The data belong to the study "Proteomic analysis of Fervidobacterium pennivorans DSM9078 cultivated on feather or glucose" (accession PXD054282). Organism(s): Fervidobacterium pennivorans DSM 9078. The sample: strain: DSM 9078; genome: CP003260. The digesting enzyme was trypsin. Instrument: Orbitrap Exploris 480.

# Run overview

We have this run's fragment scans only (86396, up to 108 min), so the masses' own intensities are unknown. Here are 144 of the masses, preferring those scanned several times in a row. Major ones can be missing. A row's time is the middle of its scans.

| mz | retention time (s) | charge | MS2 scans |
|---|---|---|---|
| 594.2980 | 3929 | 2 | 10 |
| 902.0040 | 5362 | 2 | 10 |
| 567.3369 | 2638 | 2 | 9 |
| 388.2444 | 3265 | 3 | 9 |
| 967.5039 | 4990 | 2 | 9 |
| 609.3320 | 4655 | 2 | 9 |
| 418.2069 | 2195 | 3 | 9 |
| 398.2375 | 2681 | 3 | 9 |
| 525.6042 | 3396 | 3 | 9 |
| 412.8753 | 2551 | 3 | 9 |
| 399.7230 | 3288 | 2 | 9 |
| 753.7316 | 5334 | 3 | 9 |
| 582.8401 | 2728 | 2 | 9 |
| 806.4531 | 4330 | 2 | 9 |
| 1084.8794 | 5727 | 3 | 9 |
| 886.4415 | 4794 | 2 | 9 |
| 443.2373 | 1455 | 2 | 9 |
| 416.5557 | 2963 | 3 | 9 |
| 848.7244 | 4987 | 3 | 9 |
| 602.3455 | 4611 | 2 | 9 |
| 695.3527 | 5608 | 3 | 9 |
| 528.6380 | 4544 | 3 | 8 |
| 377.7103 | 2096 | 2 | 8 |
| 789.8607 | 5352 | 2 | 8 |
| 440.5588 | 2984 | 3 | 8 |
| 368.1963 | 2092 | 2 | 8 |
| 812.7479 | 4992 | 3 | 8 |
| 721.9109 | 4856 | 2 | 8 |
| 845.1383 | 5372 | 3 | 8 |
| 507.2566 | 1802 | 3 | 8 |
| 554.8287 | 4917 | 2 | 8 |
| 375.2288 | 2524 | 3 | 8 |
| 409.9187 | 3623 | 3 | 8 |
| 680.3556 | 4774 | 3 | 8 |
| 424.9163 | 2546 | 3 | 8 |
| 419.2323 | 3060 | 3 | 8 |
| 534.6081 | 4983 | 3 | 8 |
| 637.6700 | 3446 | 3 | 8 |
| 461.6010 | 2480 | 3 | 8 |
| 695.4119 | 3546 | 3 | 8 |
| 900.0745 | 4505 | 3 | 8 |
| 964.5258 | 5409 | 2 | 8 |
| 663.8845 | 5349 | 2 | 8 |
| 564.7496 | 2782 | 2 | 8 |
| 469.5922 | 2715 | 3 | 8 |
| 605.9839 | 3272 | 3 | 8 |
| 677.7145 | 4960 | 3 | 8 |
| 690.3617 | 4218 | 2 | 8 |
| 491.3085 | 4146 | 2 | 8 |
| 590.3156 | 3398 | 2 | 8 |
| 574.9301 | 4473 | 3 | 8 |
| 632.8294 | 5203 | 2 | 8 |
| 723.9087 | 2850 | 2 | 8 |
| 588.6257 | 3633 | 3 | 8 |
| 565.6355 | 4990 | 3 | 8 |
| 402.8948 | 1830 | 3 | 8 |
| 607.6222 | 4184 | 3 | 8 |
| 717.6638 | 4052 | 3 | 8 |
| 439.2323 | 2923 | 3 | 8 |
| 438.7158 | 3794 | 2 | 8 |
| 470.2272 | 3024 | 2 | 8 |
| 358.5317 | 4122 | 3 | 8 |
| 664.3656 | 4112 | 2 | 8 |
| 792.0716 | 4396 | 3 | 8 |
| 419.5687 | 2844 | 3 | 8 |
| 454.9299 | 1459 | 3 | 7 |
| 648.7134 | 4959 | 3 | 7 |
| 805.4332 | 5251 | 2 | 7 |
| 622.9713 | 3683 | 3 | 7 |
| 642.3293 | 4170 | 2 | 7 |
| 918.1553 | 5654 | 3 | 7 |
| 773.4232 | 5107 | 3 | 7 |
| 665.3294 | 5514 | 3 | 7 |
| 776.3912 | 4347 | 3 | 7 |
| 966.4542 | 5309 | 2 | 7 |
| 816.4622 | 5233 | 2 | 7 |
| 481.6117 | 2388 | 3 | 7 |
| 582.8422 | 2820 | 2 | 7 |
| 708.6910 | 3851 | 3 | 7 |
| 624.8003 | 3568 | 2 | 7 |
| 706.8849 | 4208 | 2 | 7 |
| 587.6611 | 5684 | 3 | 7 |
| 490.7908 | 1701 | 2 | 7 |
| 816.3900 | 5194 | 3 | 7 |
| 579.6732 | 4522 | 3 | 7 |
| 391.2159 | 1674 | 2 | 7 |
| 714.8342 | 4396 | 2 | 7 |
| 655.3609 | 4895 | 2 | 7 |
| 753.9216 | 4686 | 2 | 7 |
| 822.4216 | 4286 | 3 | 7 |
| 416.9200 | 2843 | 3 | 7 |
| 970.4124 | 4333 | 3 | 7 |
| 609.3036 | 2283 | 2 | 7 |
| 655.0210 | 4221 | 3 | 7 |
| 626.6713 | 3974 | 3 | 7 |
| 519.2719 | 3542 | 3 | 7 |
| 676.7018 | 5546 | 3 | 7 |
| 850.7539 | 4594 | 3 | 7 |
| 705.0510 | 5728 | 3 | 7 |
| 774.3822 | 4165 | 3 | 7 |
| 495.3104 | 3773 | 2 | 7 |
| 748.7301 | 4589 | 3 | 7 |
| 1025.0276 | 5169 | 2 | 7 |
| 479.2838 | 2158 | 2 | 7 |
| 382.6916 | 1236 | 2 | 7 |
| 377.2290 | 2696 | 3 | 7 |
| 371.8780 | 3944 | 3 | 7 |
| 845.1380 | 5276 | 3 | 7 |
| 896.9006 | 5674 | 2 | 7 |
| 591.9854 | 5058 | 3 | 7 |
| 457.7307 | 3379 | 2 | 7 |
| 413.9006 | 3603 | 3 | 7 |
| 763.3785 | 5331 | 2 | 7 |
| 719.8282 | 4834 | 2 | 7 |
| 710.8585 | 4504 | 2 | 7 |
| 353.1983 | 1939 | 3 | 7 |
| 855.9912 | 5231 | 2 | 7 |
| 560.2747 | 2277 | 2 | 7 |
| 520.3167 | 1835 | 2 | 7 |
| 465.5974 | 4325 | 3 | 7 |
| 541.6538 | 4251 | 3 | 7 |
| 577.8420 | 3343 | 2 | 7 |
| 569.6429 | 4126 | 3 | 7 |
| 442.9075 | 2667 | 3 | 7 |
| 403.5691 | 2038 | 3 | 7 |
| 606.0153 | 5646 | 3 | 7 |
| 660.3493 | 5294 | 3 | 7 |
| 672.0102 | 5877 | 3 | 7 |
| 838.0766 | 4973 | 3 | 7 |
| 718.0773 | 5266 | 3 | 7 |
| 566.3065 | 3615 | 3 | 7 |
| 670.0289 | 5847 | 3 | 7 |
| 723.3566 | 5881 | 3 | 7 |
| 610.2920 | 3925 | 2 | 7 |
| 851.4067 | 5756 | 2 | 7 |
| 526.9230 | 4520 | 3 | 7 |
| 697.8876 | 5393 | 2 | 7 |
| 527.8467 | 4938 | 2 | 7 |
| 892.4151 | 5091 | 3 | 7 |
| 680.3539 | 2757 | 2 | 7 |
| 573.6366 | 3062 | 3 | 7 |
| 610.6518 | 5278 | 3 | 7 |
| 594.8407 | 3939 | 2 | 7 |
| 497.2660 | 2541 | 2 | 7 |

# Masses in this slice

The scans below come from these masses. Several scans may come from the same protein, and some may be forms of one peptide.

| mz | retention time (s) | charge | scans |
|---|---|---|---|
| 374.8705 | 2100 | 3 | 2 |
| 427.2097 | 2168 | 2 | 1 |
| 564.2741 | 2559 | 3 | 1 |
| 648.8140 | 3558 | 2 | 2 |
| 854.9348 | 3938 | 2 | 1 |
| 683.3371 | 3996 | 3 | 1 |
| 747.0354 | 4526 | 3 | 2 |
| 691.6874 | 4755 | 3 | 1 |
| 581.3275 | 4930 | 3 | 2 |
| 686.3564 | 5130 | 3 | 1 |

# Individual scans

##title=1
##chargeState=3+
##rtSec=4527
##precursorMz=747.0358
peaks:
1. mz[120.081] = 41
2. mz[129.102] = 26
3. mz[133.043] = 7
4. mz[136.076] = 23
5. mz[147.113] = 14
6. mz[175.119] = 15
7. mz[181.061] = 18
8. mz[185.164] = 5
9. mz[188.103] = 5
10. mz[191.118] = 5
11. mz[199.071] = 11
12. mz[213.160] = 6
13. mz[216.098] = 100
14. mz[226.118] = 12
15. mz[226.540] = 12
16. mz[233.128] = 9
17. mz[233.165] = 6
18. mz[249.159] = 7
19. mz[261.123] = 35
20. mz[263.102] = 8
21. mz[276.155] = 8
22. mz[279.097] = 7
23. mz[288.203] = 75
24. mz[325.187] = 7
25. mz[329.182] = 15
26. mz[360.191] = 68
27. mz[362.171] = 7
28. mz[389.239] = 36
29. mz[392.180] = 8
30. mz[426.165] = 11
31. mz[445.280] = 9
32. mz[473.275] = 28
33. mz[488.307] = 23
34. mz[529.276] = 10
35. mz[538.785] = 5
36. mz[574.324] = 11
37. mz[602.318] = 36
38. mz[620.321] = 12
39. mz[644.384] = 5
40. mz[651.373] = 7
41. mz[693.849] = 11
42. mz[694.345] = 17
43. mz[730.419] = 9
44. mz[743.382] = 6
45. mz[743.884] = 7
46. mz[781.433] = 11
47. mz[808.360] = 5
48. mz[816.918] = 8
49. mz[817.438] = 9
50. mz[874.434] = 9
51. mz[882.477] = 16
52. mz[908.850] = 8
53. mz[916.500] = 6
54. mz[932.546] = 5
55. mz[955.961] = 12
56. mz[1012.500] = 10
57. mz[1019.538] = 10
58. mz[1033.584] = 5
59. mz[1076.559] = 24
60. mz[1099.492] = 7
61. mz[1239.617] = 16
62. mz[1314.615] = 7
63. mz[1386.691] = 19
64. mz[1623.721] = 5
Suggested sequence: SQLYDFVFYGHTHQIDIR [99%]
From: Phosphoesterase (Ferpe_0607, H9UB44)
Peak assignments: {"Imm-F": 120.081, "Imm-Y": 136.076, "y_1": 175.119, "a_2": 188.103, "b_2-NH3": 199.071, "b_2": 216.098, "int. DF": 263.102, "int. YD": 279.097, "y_2": 288.203, "b_3": 329.182, "int. DFV": 362.171, "int. LYD": 392.180, "int. YDF": 426.165, "y_9 2+": 538.785, "y_11 2+": 693.849, "y_11 2+ isotope": 694.345, "y_12 2+": 743.382, "y_12 2+ isotope": 743.884, "y_6": 781.433, "y_13 2+": 816.918, "y_14 2+": 874.434, "y_7": 882.477, "y_15 2+": 955.961, "y_16 2+": 1012.500, "y_8": 1019.538, "y_9": 1076.559, "y_10": 1239.617, "y_11": 1386.691}

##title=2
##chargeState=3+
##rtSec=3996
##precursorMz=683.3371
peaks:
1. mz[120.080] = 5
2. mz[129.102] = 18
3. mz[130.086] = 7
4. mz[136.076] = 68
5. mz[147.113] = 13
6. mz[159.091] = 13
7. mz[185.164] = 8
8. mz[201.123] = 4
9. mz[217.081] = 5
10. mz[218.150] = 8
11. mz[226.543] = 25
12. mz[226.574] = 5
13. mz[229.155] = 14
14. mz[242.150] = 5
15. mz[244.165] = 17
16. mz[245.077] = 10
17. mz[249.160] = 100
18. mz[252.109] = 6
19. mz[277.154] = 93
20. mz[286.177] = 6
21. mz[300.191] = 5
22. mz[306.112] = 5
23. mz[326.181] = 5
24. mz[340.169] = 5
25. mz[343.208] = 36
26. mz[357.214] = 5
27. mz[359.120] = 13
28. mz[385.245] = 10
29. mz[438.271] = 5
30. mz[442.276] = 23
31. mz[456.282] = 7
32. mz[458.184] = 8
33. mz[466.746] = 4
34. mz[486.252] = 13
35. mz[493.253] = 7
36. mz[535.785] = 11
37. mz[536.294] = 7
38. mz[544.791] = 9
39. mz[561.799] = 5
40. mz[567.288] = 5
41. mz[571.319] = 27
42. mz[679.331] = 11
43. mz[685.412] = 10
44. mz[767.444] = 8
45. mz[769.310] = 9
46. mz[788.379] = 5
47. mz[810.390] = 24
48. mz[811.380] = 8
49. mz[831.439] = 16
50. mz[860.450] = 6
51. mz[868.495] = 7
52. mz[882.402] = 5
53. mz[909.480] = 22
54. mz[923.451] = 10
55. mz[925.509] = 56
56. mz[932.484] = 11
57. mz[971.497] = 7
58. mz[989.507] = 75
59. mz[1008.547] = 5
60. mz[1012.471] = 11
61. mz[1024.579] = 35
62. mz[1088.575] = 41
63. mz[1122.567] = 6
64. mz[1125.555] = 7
Suggested sequence: HNQLWMIISDSHDNIPK [90%]
From: Phosphoesterase (Ferpe_0607, H9UB44)
Peak assignments: {"y_1-H2O": 129.102, "y_1-NH3": 130.086, "y_1": 147.113, "Imm-W": 159.091, "y_2": 244.165, "b_2": 252.109, "b_5 2+": 340.169, "b_4": 493.253, "b_5": 679.331, "b_7": 923.451, "y_9": 1012.471, "y_10": 1125.555}

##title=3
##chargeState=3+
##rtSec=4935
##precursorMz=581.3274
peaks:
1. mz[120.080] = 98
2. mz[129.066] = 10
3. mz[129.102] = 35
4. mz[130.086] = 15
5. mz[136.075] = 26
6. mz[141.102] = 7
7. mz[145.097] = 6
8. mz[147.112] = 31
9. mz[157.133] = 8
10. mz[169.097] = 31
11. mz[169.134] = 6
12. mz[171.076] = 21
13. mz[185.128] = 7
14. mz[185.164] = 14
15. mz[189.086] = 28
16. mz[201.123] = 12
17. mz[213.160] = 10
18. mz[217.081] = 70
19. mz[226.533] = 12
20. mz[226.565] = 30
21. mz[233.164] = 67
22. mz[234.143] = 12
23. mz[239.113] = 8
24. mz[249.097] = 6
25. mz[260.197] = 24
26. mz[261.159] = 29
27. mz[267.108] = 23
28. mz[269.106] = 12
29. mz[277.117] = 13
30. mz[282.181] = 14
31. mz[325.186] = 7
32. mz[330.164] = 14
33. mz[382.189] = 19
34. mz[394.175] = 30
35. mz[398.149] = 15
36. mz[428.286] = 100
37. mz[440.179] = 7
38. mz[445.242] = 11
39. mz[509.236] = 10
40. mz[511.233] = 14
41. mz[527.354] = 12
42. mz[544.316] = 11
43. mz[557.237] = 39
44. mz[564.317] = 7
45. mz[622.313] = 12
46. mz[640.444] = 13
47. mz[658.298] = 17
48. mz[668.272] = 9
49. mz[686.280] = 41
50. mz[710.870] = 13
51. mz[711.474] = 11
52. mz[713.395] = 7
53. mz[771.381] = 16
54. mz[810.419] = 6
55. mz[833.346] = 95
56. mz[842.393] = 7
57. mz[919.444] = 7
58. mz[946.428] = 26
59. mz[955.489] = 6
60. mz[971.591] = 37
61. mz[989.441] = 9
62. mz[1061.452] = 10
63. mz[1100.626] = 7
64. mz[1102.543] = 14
Suggested sequence: IFLMHEPYALVPAIK [99%]
From: Phosphoesterase (Ferpe_0607, H9UB44)
Peak assignments: {"Imm-F": 120.080, "y_1-H2O": 129.102, "y_1-NH3": 130.086, "Imm-Y": 136.075, "y_1": 147.112, "a_2": 233.164, "y_2": 260.197, "b_2": 261.159, "int. PAI": 282.181, "int. LMH": 382.189, "int. MHE": 398.149, "y_4": 428.286, "int. PYAL": 445.242, "int. LMHE": 511.233, "y_5": 527.354, "int. PYALV": 544.316, "y_6": 640.444, "y_7": 711.474, "b_6": 771.381, "y_9": 971.591, "y_10": 1100.626, "b_9": 1102.543}

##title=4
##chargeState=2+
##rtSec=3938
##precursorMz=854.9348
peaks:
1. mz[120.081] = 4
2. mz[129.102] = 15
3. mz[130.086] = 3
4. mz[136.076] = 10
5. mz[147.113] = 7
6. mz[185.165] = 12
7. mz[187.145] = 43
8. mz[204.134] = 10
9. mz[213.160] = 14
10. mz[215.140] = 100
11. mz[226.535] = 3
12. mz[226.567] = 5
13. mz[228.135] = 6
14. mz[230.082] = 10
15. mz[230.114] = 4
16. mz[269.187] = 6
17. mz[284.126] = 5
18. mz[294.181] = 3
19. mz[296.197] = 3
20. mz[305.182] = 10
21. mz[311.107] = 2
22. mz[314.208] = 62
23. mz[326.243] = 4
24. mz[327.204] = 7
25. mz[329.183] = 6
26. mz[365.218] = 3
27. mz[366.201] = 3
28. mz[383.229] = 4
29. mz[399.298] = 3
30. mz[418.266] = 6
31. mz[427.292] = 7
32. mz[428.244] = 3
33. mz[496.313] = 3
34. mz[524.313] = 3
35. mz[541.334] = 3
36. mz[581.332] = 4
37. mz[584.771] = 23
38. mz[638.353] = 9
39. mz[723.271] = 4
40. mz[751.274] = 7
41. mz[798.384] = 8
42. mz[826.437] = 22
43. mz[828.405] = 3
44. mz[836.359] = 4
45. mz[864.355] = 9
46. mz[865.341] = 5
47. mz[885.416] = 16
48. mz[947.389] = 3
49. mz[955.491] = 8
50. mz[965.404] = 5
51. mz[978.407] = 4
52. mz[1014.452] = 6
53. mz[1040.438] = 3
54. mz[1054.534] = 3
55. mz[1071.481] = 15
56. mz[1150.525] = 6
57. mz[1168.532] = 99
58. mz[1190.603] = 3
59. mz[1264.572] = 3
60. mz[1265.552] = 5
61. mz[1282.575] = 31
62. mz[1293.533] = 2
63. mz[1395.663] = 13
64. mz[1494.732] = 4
Suggested sequence: TLVINPGESC[+57.0215]GYLTGK [99%]
From: Phosphoesterase (Ferpe_0607, H9UB44)
Peak assignments: {"y_1-H2O": 129.102, "y_1-NH3": 130.086, "Imm-Y": 136.076, "y_1": 147.113, "int. LV-CO": 185.165, "a_2": 187.145, "y_2": 204.134, "int. LV": 213.160, "b_2": 215.140, "int. IN": 228.135, "int. PGE": 284.126, "b_3-H2O": 296.197, "y_3": 305.182, "b_3": 314.208, "int. LVI": 326.243, "int. VIN": 327.204, "a_4": 399.298, "y_4": 418.266, "b_4": 427.292, "b_5-NH3": 524.313, "b_5": 541.334, "y_5": 581.332, "y_11 2+": 584.771, "y_6": 638.353, "y_7": 798.384, "y_8": 885.416, "y_9": 1014.452, "y_10": 1071.481, "y_11-H2O": 1150.525, "y_11": 1168.532, "y_12-H2O": 1264.572, "y_12-NH3": 1265.552, "y_12": 1282.575, "y_13": 1395.663, "y_14": 1494.732}

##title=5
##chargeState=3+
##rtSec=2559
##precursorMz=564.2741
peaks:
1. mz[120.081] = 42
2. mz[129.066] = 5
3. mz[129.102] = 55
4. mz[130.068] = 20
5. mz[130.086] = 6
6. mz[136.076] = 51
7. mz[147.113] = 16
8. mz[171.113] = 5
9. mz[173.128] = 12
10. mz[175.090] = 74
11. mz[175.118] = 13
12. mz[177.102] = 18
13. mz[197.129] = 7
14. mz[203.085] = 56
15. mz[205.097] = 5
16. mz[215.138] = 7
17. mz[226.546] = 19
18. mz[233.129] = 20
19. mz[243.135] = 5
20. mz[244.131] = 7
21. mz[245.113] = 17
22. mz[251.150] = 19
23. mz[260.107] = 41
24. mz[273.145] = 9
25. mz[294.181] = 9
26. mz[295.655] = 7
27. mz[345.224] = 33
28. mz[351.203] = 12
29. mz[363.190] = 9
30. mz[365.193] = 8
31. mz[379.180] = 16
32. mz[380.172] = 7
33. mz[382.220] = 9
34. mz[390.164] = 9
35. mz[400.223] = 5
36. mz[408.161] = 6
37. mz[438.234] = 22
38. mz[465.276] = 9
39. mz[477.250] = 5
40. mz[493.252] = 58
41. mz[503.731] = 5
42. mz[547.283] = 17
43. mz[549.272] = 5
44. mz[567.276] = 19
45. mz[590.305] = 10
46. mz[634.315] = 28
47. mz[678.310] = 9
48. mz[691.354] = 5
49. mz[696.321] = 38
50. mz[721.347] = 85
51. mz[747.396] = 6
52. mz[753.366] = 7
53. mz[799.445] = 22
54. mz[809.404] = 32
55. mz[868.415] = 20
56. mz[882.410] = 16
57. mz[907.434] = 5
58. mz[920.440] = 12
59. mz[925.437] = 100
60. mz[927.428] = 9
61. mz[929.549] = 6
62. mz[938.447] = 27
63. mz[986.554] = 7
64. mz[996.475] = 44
Suggested sequence: LHNQPYEIEESGFK [99%]
From: Phosphoesterase (Ferpe_0607, H9UB44)
Peak assignments: {"Imm-F": 120.081, "y_1-H2O": 129.102, "y_1-NH3": 130.086, "Imm-Y": 136.076, "y_1": 147.113, "b_2": 251.150, "y_2": 294.181, "b_5 2+": 295.655, "y_3": 351.203, "b_3": 365.193, "int. PYE": 390.164, "y_4": 438.234, "b_4": 493.252, "y_5-H2O": 549.272, "y_5": 567.276, "b_5": 590.305, "y_6-H2O": 678.310, "y_6": 696.321, "b_6": 753.366, "y_7": 809.404, "b_7": 882.410, "y_8-H2O": 920.440, "y_8": 938.447}

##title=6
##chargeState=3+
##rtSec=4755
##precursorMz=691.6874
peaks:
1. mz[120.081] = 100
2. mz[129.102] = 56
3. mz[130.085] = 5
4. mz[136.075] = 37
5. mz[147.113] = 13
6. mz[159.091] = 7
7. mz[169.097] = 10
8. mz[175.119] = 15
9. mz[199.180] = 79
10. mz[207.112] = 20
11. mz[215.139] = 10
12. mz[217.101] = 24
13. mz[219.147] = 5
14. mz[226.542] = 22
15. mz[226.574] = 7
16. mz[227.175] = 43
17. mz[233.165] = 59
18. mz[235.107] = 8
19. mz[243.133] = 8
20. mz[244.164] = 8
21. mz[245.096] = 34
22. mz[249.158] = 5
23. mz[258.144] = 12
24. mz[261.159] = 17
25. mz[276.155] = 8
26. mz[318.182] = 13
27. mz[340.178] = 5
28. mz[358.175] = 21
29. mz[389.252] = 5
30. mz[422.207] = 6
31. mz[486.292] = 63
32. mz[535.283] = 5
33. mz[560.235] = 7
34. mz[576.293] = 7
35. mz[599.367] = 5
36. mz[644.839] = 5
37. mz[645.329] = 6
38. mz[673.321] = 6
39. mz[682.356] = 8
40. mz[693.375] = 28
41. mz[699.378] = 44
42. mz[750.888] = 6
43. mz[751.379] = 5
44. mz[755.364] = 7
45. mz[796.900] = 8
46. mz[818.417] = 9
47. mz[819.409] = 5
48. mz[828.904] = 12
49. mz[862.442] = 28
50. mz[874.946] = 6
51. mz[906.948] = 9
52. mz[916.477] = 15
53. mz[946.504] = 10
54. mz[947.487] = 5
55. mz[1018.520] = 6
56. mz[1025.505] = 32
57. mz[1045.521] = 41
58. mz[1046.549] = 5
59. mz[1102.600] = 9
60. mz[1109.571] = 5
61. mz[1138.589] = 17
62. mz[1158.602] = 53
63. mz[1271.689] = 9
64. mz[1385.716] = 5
Suggested sequence: FIGVFGNNDGEKLFLM[+15.9949]QK [90%]
From: Phosphoesterase (Ferpe_0607, H9UB44)
Peak assignments: {"Imm-F": 120.081, "y_1-H2O": 129.102, "y_1-NH3": 130.085, "y_1": 147.113, "a_2": 233.165, "y_2-NH3": 258.144, "b_2": 261.159, "b_3": 318.182, "int. KLF": 389.252, "y_3": 422.207, "y_4": 535.283, "y_5": 682.356, "y_13 2+": 755.364, "y_14-CH4SO 2+": 796.900, "y_14 2+": 828.904, "y_16-CH4SO 2+": 874.946, "y_16 2+": 906.948}

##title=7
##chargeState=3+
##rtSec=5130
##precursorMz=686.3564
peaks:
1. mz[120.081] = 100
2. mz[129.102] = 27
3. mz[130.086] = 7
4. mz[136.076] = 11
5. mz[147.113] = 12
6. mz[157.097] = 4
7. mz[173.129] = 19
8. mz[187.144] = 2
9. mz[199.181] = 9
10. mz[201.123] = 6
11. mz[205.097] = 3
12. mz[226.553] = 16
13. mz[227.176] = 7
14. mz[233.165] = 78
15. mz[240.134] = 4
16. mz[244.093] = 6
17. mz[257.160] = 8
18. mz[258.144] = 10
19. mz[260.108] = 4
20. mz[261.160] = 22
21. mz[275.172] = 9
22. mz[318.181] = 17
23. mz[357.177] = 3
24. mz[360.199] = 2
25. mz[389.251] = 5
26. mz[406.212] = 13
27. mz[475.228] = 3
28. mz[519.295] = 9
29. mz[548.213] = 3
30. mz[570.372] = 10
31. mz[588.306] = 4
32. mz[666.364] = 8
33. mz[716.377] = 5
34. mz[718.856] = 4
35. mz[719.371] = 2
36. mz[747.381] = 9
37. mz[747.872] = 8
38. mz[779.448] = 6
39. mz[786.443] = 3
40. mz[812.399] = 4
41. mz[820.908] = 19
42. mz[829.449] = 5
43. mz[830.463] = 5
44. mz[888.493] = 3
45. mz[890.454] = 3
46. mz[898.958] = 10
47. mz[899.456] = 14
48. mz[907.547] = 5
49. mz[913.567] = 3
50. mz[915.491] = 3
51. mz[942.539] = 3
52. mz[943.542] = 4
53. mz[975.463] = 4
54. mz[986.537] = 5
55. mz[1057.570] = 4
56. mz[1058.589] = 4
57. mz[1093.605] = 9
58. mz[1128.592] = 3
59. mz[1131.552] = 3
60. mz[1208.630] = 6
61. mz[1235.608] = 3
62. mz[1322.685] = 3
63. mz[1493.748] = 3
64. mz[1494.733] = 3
Compared with scan 6, this peptide measures about 15.99 Da lighter. Shared peaks include scan 6's b_2, b_3 and y_1. Shifted by that mass, divided by the ion's charge: that scan's y_3 to 406.212, y_4 to 519.295, y_5 to 666.364, y_13 2+ to 747.381, y_14 2+ to 820.908.
Suggested sequence: FIGVFGNNDGEKLFLMQK [99%]
From: Phosphoesterase (Ferpe_0607, H9UB44)
Peak assignments: {"Imm-F": 120.081, "y_1-H2O": 129.102, "y_1-NH3": 130.086, "y_1": 147.113, "int. GV": 157.097, "int. FG": 205.097, "a_2": 233.165, "y_2-H2O": 257.160, "y_2-NH3": 258.144, "int. MQ": 260.108, "b_2": 261.160, "y_2": 275.172, "b_3": 318.181, "y_3": 406.212, "y_4": 519.295, "y_5": 666.364, "y_12 2+": 718.856, "y_13 2+": 747.381, "y_6": 779.448, "y_14-NH3 2+": 812.399, "y_14 2+": 820.908, "y_16 2+": 898.958, "y_16 2+ isotope": 899.456, "y_7": 907.547, "y_9": 1093.605, "y_10": 1208.630, "y_11": 1322.685, "y_13": 1493.748}

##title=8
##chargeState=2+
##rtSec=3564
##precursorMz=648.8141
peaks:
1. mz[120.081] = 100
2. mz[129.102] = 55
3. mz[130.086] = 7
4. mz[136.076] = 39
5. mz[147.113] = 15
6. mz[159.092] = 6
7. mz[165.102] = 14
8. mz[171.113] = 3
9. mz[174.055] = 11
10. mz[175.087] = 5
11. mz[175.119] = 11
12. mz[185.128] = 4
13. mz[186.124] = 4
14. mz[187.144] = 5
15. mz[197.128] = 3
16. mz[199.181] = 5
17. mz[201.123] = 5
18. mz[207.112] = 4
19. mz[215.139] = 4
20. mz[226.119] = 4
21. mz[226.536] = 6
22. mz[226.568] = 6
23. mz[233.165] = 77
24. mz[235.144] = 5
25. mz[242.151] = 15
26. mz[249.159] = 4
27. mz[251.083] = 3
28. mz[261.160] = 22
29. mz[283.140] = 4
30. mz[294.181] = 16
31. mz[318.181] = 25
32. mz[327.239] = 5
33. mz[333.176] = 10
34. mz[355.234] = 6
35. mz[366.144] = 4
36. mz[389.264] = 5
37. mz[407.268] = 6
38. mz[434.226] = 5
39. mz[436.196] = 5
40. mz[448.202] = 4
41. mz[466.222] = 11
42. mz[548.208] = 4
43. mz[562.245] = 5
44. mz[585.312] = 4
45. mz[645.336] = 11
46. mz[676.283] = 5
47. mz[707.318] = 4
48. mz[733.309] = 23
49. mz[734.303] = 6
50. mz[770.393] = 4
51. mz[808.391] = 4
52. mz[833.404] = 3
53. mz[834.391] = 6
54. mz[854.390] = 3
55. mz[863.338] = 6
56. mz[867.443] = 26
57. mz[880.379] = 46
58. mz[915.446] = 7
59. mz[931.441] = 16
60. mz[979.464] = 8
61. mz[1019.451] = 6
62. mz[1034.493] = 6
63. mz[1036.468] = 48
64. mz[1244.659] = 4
Against scan 7, the neutral mass is about 760.43 Da lighter. Shared peaks include that scan's b_2, b_3 and y_1. Moved by the same mass: that scan's y_9 to 333.176 (y_3 here), y_10 to 448.202 (y_4 here), y_11 to 562.245 (y_5 here), y_13 to 733.309 (y_7 here).
Suggested sequence: FIGVFGNNDGEK [99%]
From: Phosphoesterase (Ferpe_0607, H9UB44)
Peak assignments: {"Imm-F": 120.081, "y_1-H2O": 129.102, "y_1-NH3": 130.086, "y_1": 147.113, "int. IG": 171.113, "a_2": 233.165, "b_2": 261.160, "b_3": 318.181, "y_3": 333.176, "y_4": 448.202, "y_5": 562.245, "y_6": 676.283, "y_7": 733.309, "y_8": 880.379, "y_10-NH3": 1019.451, "y_10": 1036.468}

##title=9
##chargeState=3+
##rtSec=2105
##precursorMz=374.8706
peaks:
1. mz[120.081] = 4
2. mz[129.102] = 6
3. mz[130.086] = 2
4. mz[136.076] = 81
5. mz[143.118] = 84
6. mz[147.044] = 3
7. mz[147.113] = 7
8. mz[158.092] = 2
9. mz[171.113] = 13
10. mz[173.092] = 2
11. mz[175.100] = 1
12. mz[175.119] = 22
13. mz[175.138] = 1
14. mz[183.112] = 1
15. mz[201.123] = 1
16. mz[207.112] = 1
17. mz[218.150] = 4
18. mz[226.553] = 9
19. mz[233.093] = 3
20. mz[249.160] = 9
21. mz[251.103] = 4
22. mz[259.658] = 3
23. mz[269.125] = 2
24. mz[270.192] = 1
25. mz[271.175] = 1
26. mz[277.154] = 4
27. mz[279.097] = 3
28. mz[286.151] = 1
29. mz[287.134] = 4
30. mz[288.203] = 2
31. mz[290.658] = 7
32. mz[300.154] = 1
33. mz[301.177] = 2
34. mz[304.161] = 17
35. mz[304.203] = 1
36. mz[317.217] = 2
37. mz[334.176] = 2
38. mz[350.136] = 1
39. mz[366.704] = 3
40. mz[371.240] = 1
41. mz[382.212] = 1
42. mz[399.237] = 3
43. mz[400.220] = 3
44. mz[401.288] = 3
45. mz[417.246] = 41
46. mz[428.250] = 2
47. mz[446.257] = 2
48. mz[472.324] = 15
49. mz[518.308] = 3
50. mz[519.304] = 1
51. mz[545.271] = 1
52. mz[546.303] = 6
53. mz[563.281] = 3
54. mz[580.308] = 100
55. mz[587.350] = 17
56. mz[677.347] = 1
Suggested sequence: IREFMEVAK [90%]
From: Phosphoesterase (Ferpe_0607, H9UB44)
Peak assignments: {"Imm-F": 120.081, "y_1-H2O": 129.102, "y_1-NH3": 130.086, "y_1": 147.113, "y_2-NH3": 201.123, "y_2": 218.150, "b_2": 270.192, "y_3": 317.217, "a_3": 371.240, "b_3-NH3": 382.212, "b_3": 399.237, "y_4-H2O": 428.250, "y_4": 446.257, "a_4": 518.308, "b_4": 546.303, "b_5": 677.347}

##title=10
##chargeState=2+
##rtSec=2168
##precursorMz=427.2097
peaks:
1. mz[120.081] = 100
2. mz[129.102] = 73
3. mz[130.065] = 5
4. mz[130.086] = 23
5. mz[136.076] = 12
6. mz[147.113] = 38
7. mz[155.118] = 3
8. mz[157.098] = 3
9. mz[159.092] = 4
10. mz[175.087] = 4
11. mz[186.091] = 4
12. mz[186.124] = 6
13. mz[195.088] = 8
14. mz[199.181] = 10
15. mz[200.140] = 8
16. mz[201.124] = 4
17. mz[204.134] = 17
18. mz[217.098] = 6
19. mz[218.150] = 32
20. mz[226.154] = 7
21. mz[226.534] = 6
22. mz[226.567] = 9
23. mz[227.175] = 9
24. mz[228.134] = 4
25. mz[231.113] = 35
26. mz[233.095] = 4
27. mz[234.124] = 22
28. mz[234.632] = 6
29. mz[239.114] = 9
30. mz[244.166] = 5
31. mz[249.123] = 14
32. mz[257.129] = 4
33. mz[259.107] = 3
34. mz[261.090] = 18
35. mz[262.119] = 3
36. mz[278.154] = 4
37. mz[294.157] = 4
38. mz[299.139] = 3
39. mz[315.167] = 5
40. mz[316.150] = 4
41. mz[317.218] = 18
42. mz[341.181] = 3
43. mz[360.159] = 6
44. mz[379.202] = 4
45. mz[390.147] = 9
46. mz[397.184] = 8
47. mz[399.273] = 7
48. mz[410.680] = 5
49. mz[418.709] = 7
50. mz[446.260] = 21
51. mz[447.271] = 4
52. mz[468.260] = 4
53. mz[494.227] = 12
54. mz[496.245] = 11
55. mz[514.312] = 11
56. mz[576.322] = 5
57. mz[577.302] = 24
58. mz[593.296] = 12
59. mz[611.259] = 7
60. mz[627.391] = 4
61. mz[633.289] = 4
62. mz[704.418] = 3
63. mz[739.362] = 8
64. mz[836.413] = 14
Against scan 9, the neutral mass is about 269.19 Da lighter. Shared peaks include scan 9's y_1, y_2, y_3 and y_4.
Suggested sequence: EFMEVAK [98%]
From: Phosphoesterase (Ferpe_0607, H9UB44)
Peak assignments: {"Imm-F": 120.081, "y_1-H2O": 129.102, "y_1-NH3": 130.086, "y_1": 147.113, "y_2-H2O": 200.140, "y_2-NH3": 201.124, "y_2": 218.150, "a_2": 249.123, "b_2-H2O": 259.107, "y_3": 317.218, "int. MEV": 360.159, "b_3-H2O": 390.147, "y_4": 446.260, "y_5": 577.302}

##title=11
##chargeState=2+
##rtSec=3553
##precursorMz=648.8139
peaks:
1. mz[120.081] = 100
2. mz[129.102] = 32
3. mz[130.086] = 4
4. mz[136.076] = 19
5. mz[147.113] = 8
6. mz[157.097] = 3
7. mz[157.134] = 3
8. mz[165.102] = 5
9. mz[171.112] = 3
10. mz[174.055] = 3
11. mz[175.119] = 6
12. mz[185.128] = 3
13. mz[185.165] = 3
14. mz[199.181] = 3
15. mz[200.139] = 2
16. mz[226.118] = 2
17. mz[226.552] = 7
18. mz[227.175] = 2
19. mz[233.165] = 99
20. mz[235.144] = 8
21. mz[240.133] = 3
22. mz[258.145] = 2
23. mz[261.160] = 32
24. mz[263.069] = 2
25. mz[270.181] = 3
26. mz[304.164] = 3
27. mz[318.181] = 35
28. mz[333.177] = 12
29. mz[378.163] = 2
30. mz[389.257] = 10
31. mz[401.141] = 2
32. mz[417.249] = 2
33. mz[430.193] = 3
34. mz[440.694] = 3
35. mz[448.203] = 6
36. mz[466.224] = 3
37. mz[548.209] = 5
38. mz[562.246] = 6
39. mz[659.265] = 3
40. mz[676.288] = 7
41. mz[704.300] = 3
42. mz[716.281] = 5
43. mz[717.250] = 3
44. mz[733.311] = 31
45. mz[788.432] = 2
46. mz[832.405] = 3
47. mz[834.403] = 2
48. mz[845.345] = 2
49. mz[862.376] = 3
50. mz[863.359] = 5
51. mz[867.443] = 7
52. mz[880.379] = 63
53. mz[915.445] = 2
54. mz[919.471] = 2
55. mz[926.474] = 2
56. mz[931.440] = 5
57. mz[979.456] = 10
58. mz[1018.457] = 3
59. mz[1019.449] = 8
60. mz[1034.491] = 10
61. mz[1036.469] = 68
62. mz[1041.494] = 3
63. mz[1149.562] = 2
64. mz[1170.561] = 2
Same precursor as scan 8 and at about the same time. Shared peaks include scan 8's y_1, y_3, y_4, y_5, y_6, y_7, y_8 and y_10.
Suggested sequence: FIGVFGNNDGEK [99%]
From: Phosphoesterase (Ferpe_0607, H9UB44)
Peak assignments: {"Imm-F": 120.081, "y_1-H2O": 129.102, "y_1-NH3": 130.086, "y_1": 147.113, "int. GV": 157.097, "int. IG": 171.112, "a_2": 233.165, "y_2-H2O": 258.145, "b_2": 261.160, "int. IGV": 270.181, "int. GVF": 304.164, "b_3": 318.181, "y_3": 333.177, "a_4": 389.257, "int. GNND": 401.141, "b_4": 417.249, "y_4-H2O": 430.193, "y_8 2+": 440.694, "y_4": 448.203, "y_5": 562.246, "y_6-NH3": 659.265, "y_6": 676.288, "y_7-NH3": 716.281, "y_7": 733.311, "b_8-NH3": 832.405, "y_8-H2O": 862.376, "y_8-NH3": 863.359, "y_8": 880.379, "y_9": 979.456, "y_10-H2O": 1018.457, "y_10-NH3": 1019.449, "y_10": 1036.469, "y_11": 1149.562}

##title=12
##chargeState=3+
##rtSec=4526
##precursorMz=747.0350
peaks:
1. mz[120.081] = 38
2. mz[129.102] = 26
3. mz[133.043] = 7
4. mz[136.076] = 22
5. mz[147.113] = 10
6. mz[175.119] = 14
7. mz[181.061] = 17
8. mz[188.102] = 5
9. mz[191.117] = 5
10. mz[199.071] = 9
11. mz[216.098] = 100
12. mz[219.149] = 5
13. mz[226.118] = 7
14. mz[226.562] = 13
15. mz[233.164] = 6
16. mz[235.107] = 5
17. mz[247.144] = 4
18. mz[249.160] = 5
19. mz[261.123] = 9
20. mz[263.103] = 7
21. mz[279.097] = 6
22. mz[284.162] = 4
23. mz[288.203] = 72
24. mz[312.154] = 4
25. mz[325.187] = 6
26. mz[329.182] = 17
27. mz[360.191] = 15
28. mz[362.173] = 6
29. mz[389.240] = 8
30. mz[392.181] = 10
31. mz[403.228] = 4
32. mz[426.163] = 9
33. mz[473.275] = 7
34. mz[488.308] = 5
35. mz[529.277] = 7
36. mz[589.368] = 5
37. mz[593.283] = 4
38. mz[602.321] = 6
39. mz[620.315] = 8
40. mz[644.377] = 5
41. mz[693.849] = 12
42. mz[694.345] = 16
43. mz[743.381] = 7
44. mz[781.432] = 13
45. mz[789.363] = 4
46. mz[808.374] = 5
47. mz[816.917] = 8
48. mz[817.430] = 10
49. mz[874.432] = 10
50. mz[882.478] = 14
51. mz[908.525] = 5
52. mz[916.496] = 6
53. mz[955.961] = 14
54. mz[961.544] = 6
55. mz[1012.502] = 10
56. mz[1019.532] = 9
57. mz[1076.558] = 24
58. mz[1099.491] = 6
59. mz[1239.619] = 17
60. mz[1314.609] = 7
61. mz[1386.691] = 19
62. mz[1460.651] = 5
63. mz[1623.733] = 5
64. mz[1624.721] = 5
Same precursor as scan 1 and at about the same time. Recurring here: that scan's y_10, y_11, y_11 2+, y_12 2+, y_13 2+, y_14 2+, y_15 2+ and y_16 2+.
Suggested sequence: SQLYDFVFYGHTHQIDIR [99%]
From: Phosphoesterase (Ferpe_0607, H9UB44)
Peak assignments: {"Imm-F": 120.081, "Imm-Y": 136.076, "y_1": 175.119, "a_2": 188.102, "b_2-NH3": 199.071, "b_2": 216.098, "int. FV-CO": 219.149, "int. DF-CO": 235.107, "int. FV": 247.144, "int. DF": 263.103, "int. YD": 279.097, "y_2": 288.203, "b_3-NH3": 312.154, "b_3": 329.182, "int. DFV": 362.173, "int. LYD": 392.181, "y_3": 403.228, "int. YDF": 426.163, "y_10 2+": 620.315, "y_5": 644.377, "y_11 2+": 693.849, "y_11 2+ isotope": 694.345, "y_12 2+": 743.381, "y_6": 781.432, "b_13-H2O 2+": 789.363, "y_13 2+": 816.917, "y_14 2+": 874.432, "y_7": 882.478, "y_15 2+": 955.961, "y_16 2+": 1012.502, "y_8": 1019.532, "y_9": 1076.558, "y_10": 1239.619, "y_11": 1386.691}

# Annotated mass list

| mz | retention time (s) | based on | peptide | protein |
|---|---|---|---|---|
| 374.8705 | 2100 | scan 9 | IREFMEVAK | Phosphoesterase (H9UB44) |
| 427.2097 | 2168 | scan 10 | EFMEVAK | Phosphoesterase (H9UB44) |
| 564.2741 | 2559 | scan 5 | LHNQPYEIEESGFK | Phosphoesterase (H9UB44) |
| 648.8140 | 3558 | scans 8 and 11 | FIGVFGNNDGEK | Phosphoesterase (H9UB44) |
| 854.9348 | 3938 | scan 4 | TLVINPGESC[+57.0215]GYLTGK | Phosphoesterase (H9UB44) |
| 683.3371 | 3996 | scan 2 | HNQLWMIISDSHDNIPK | Phosphoesterase (H9UB44) |
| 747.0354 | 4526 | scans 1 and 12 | SQLYDFVFYGHTHQIDIR | Phosphoesterase (H9UB44) |
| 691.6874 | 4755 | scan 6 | FIGVFGNNDGEKLFLM[+15.9949]QK | Phosphoesterase (H9UB44) |
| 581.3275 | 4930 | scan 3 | IFLMHEPYALVPAIK | Phosphoesterase (H9UB44) |
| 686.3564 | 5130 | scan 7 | FIGVFGNNDGEKLFLMQK | Phosphoesterase (H9UB44) |

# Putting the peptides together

- Scans 1, 2, 3, 4, 5, 6, 7, 8, 9, 10, 11 and 12: 9 peptides of Phosphoesterase (Ferpe_0607, H9UB44). These scans cover residues 12-37, 66-83, 88-134 and 139-154 of its 172 residues.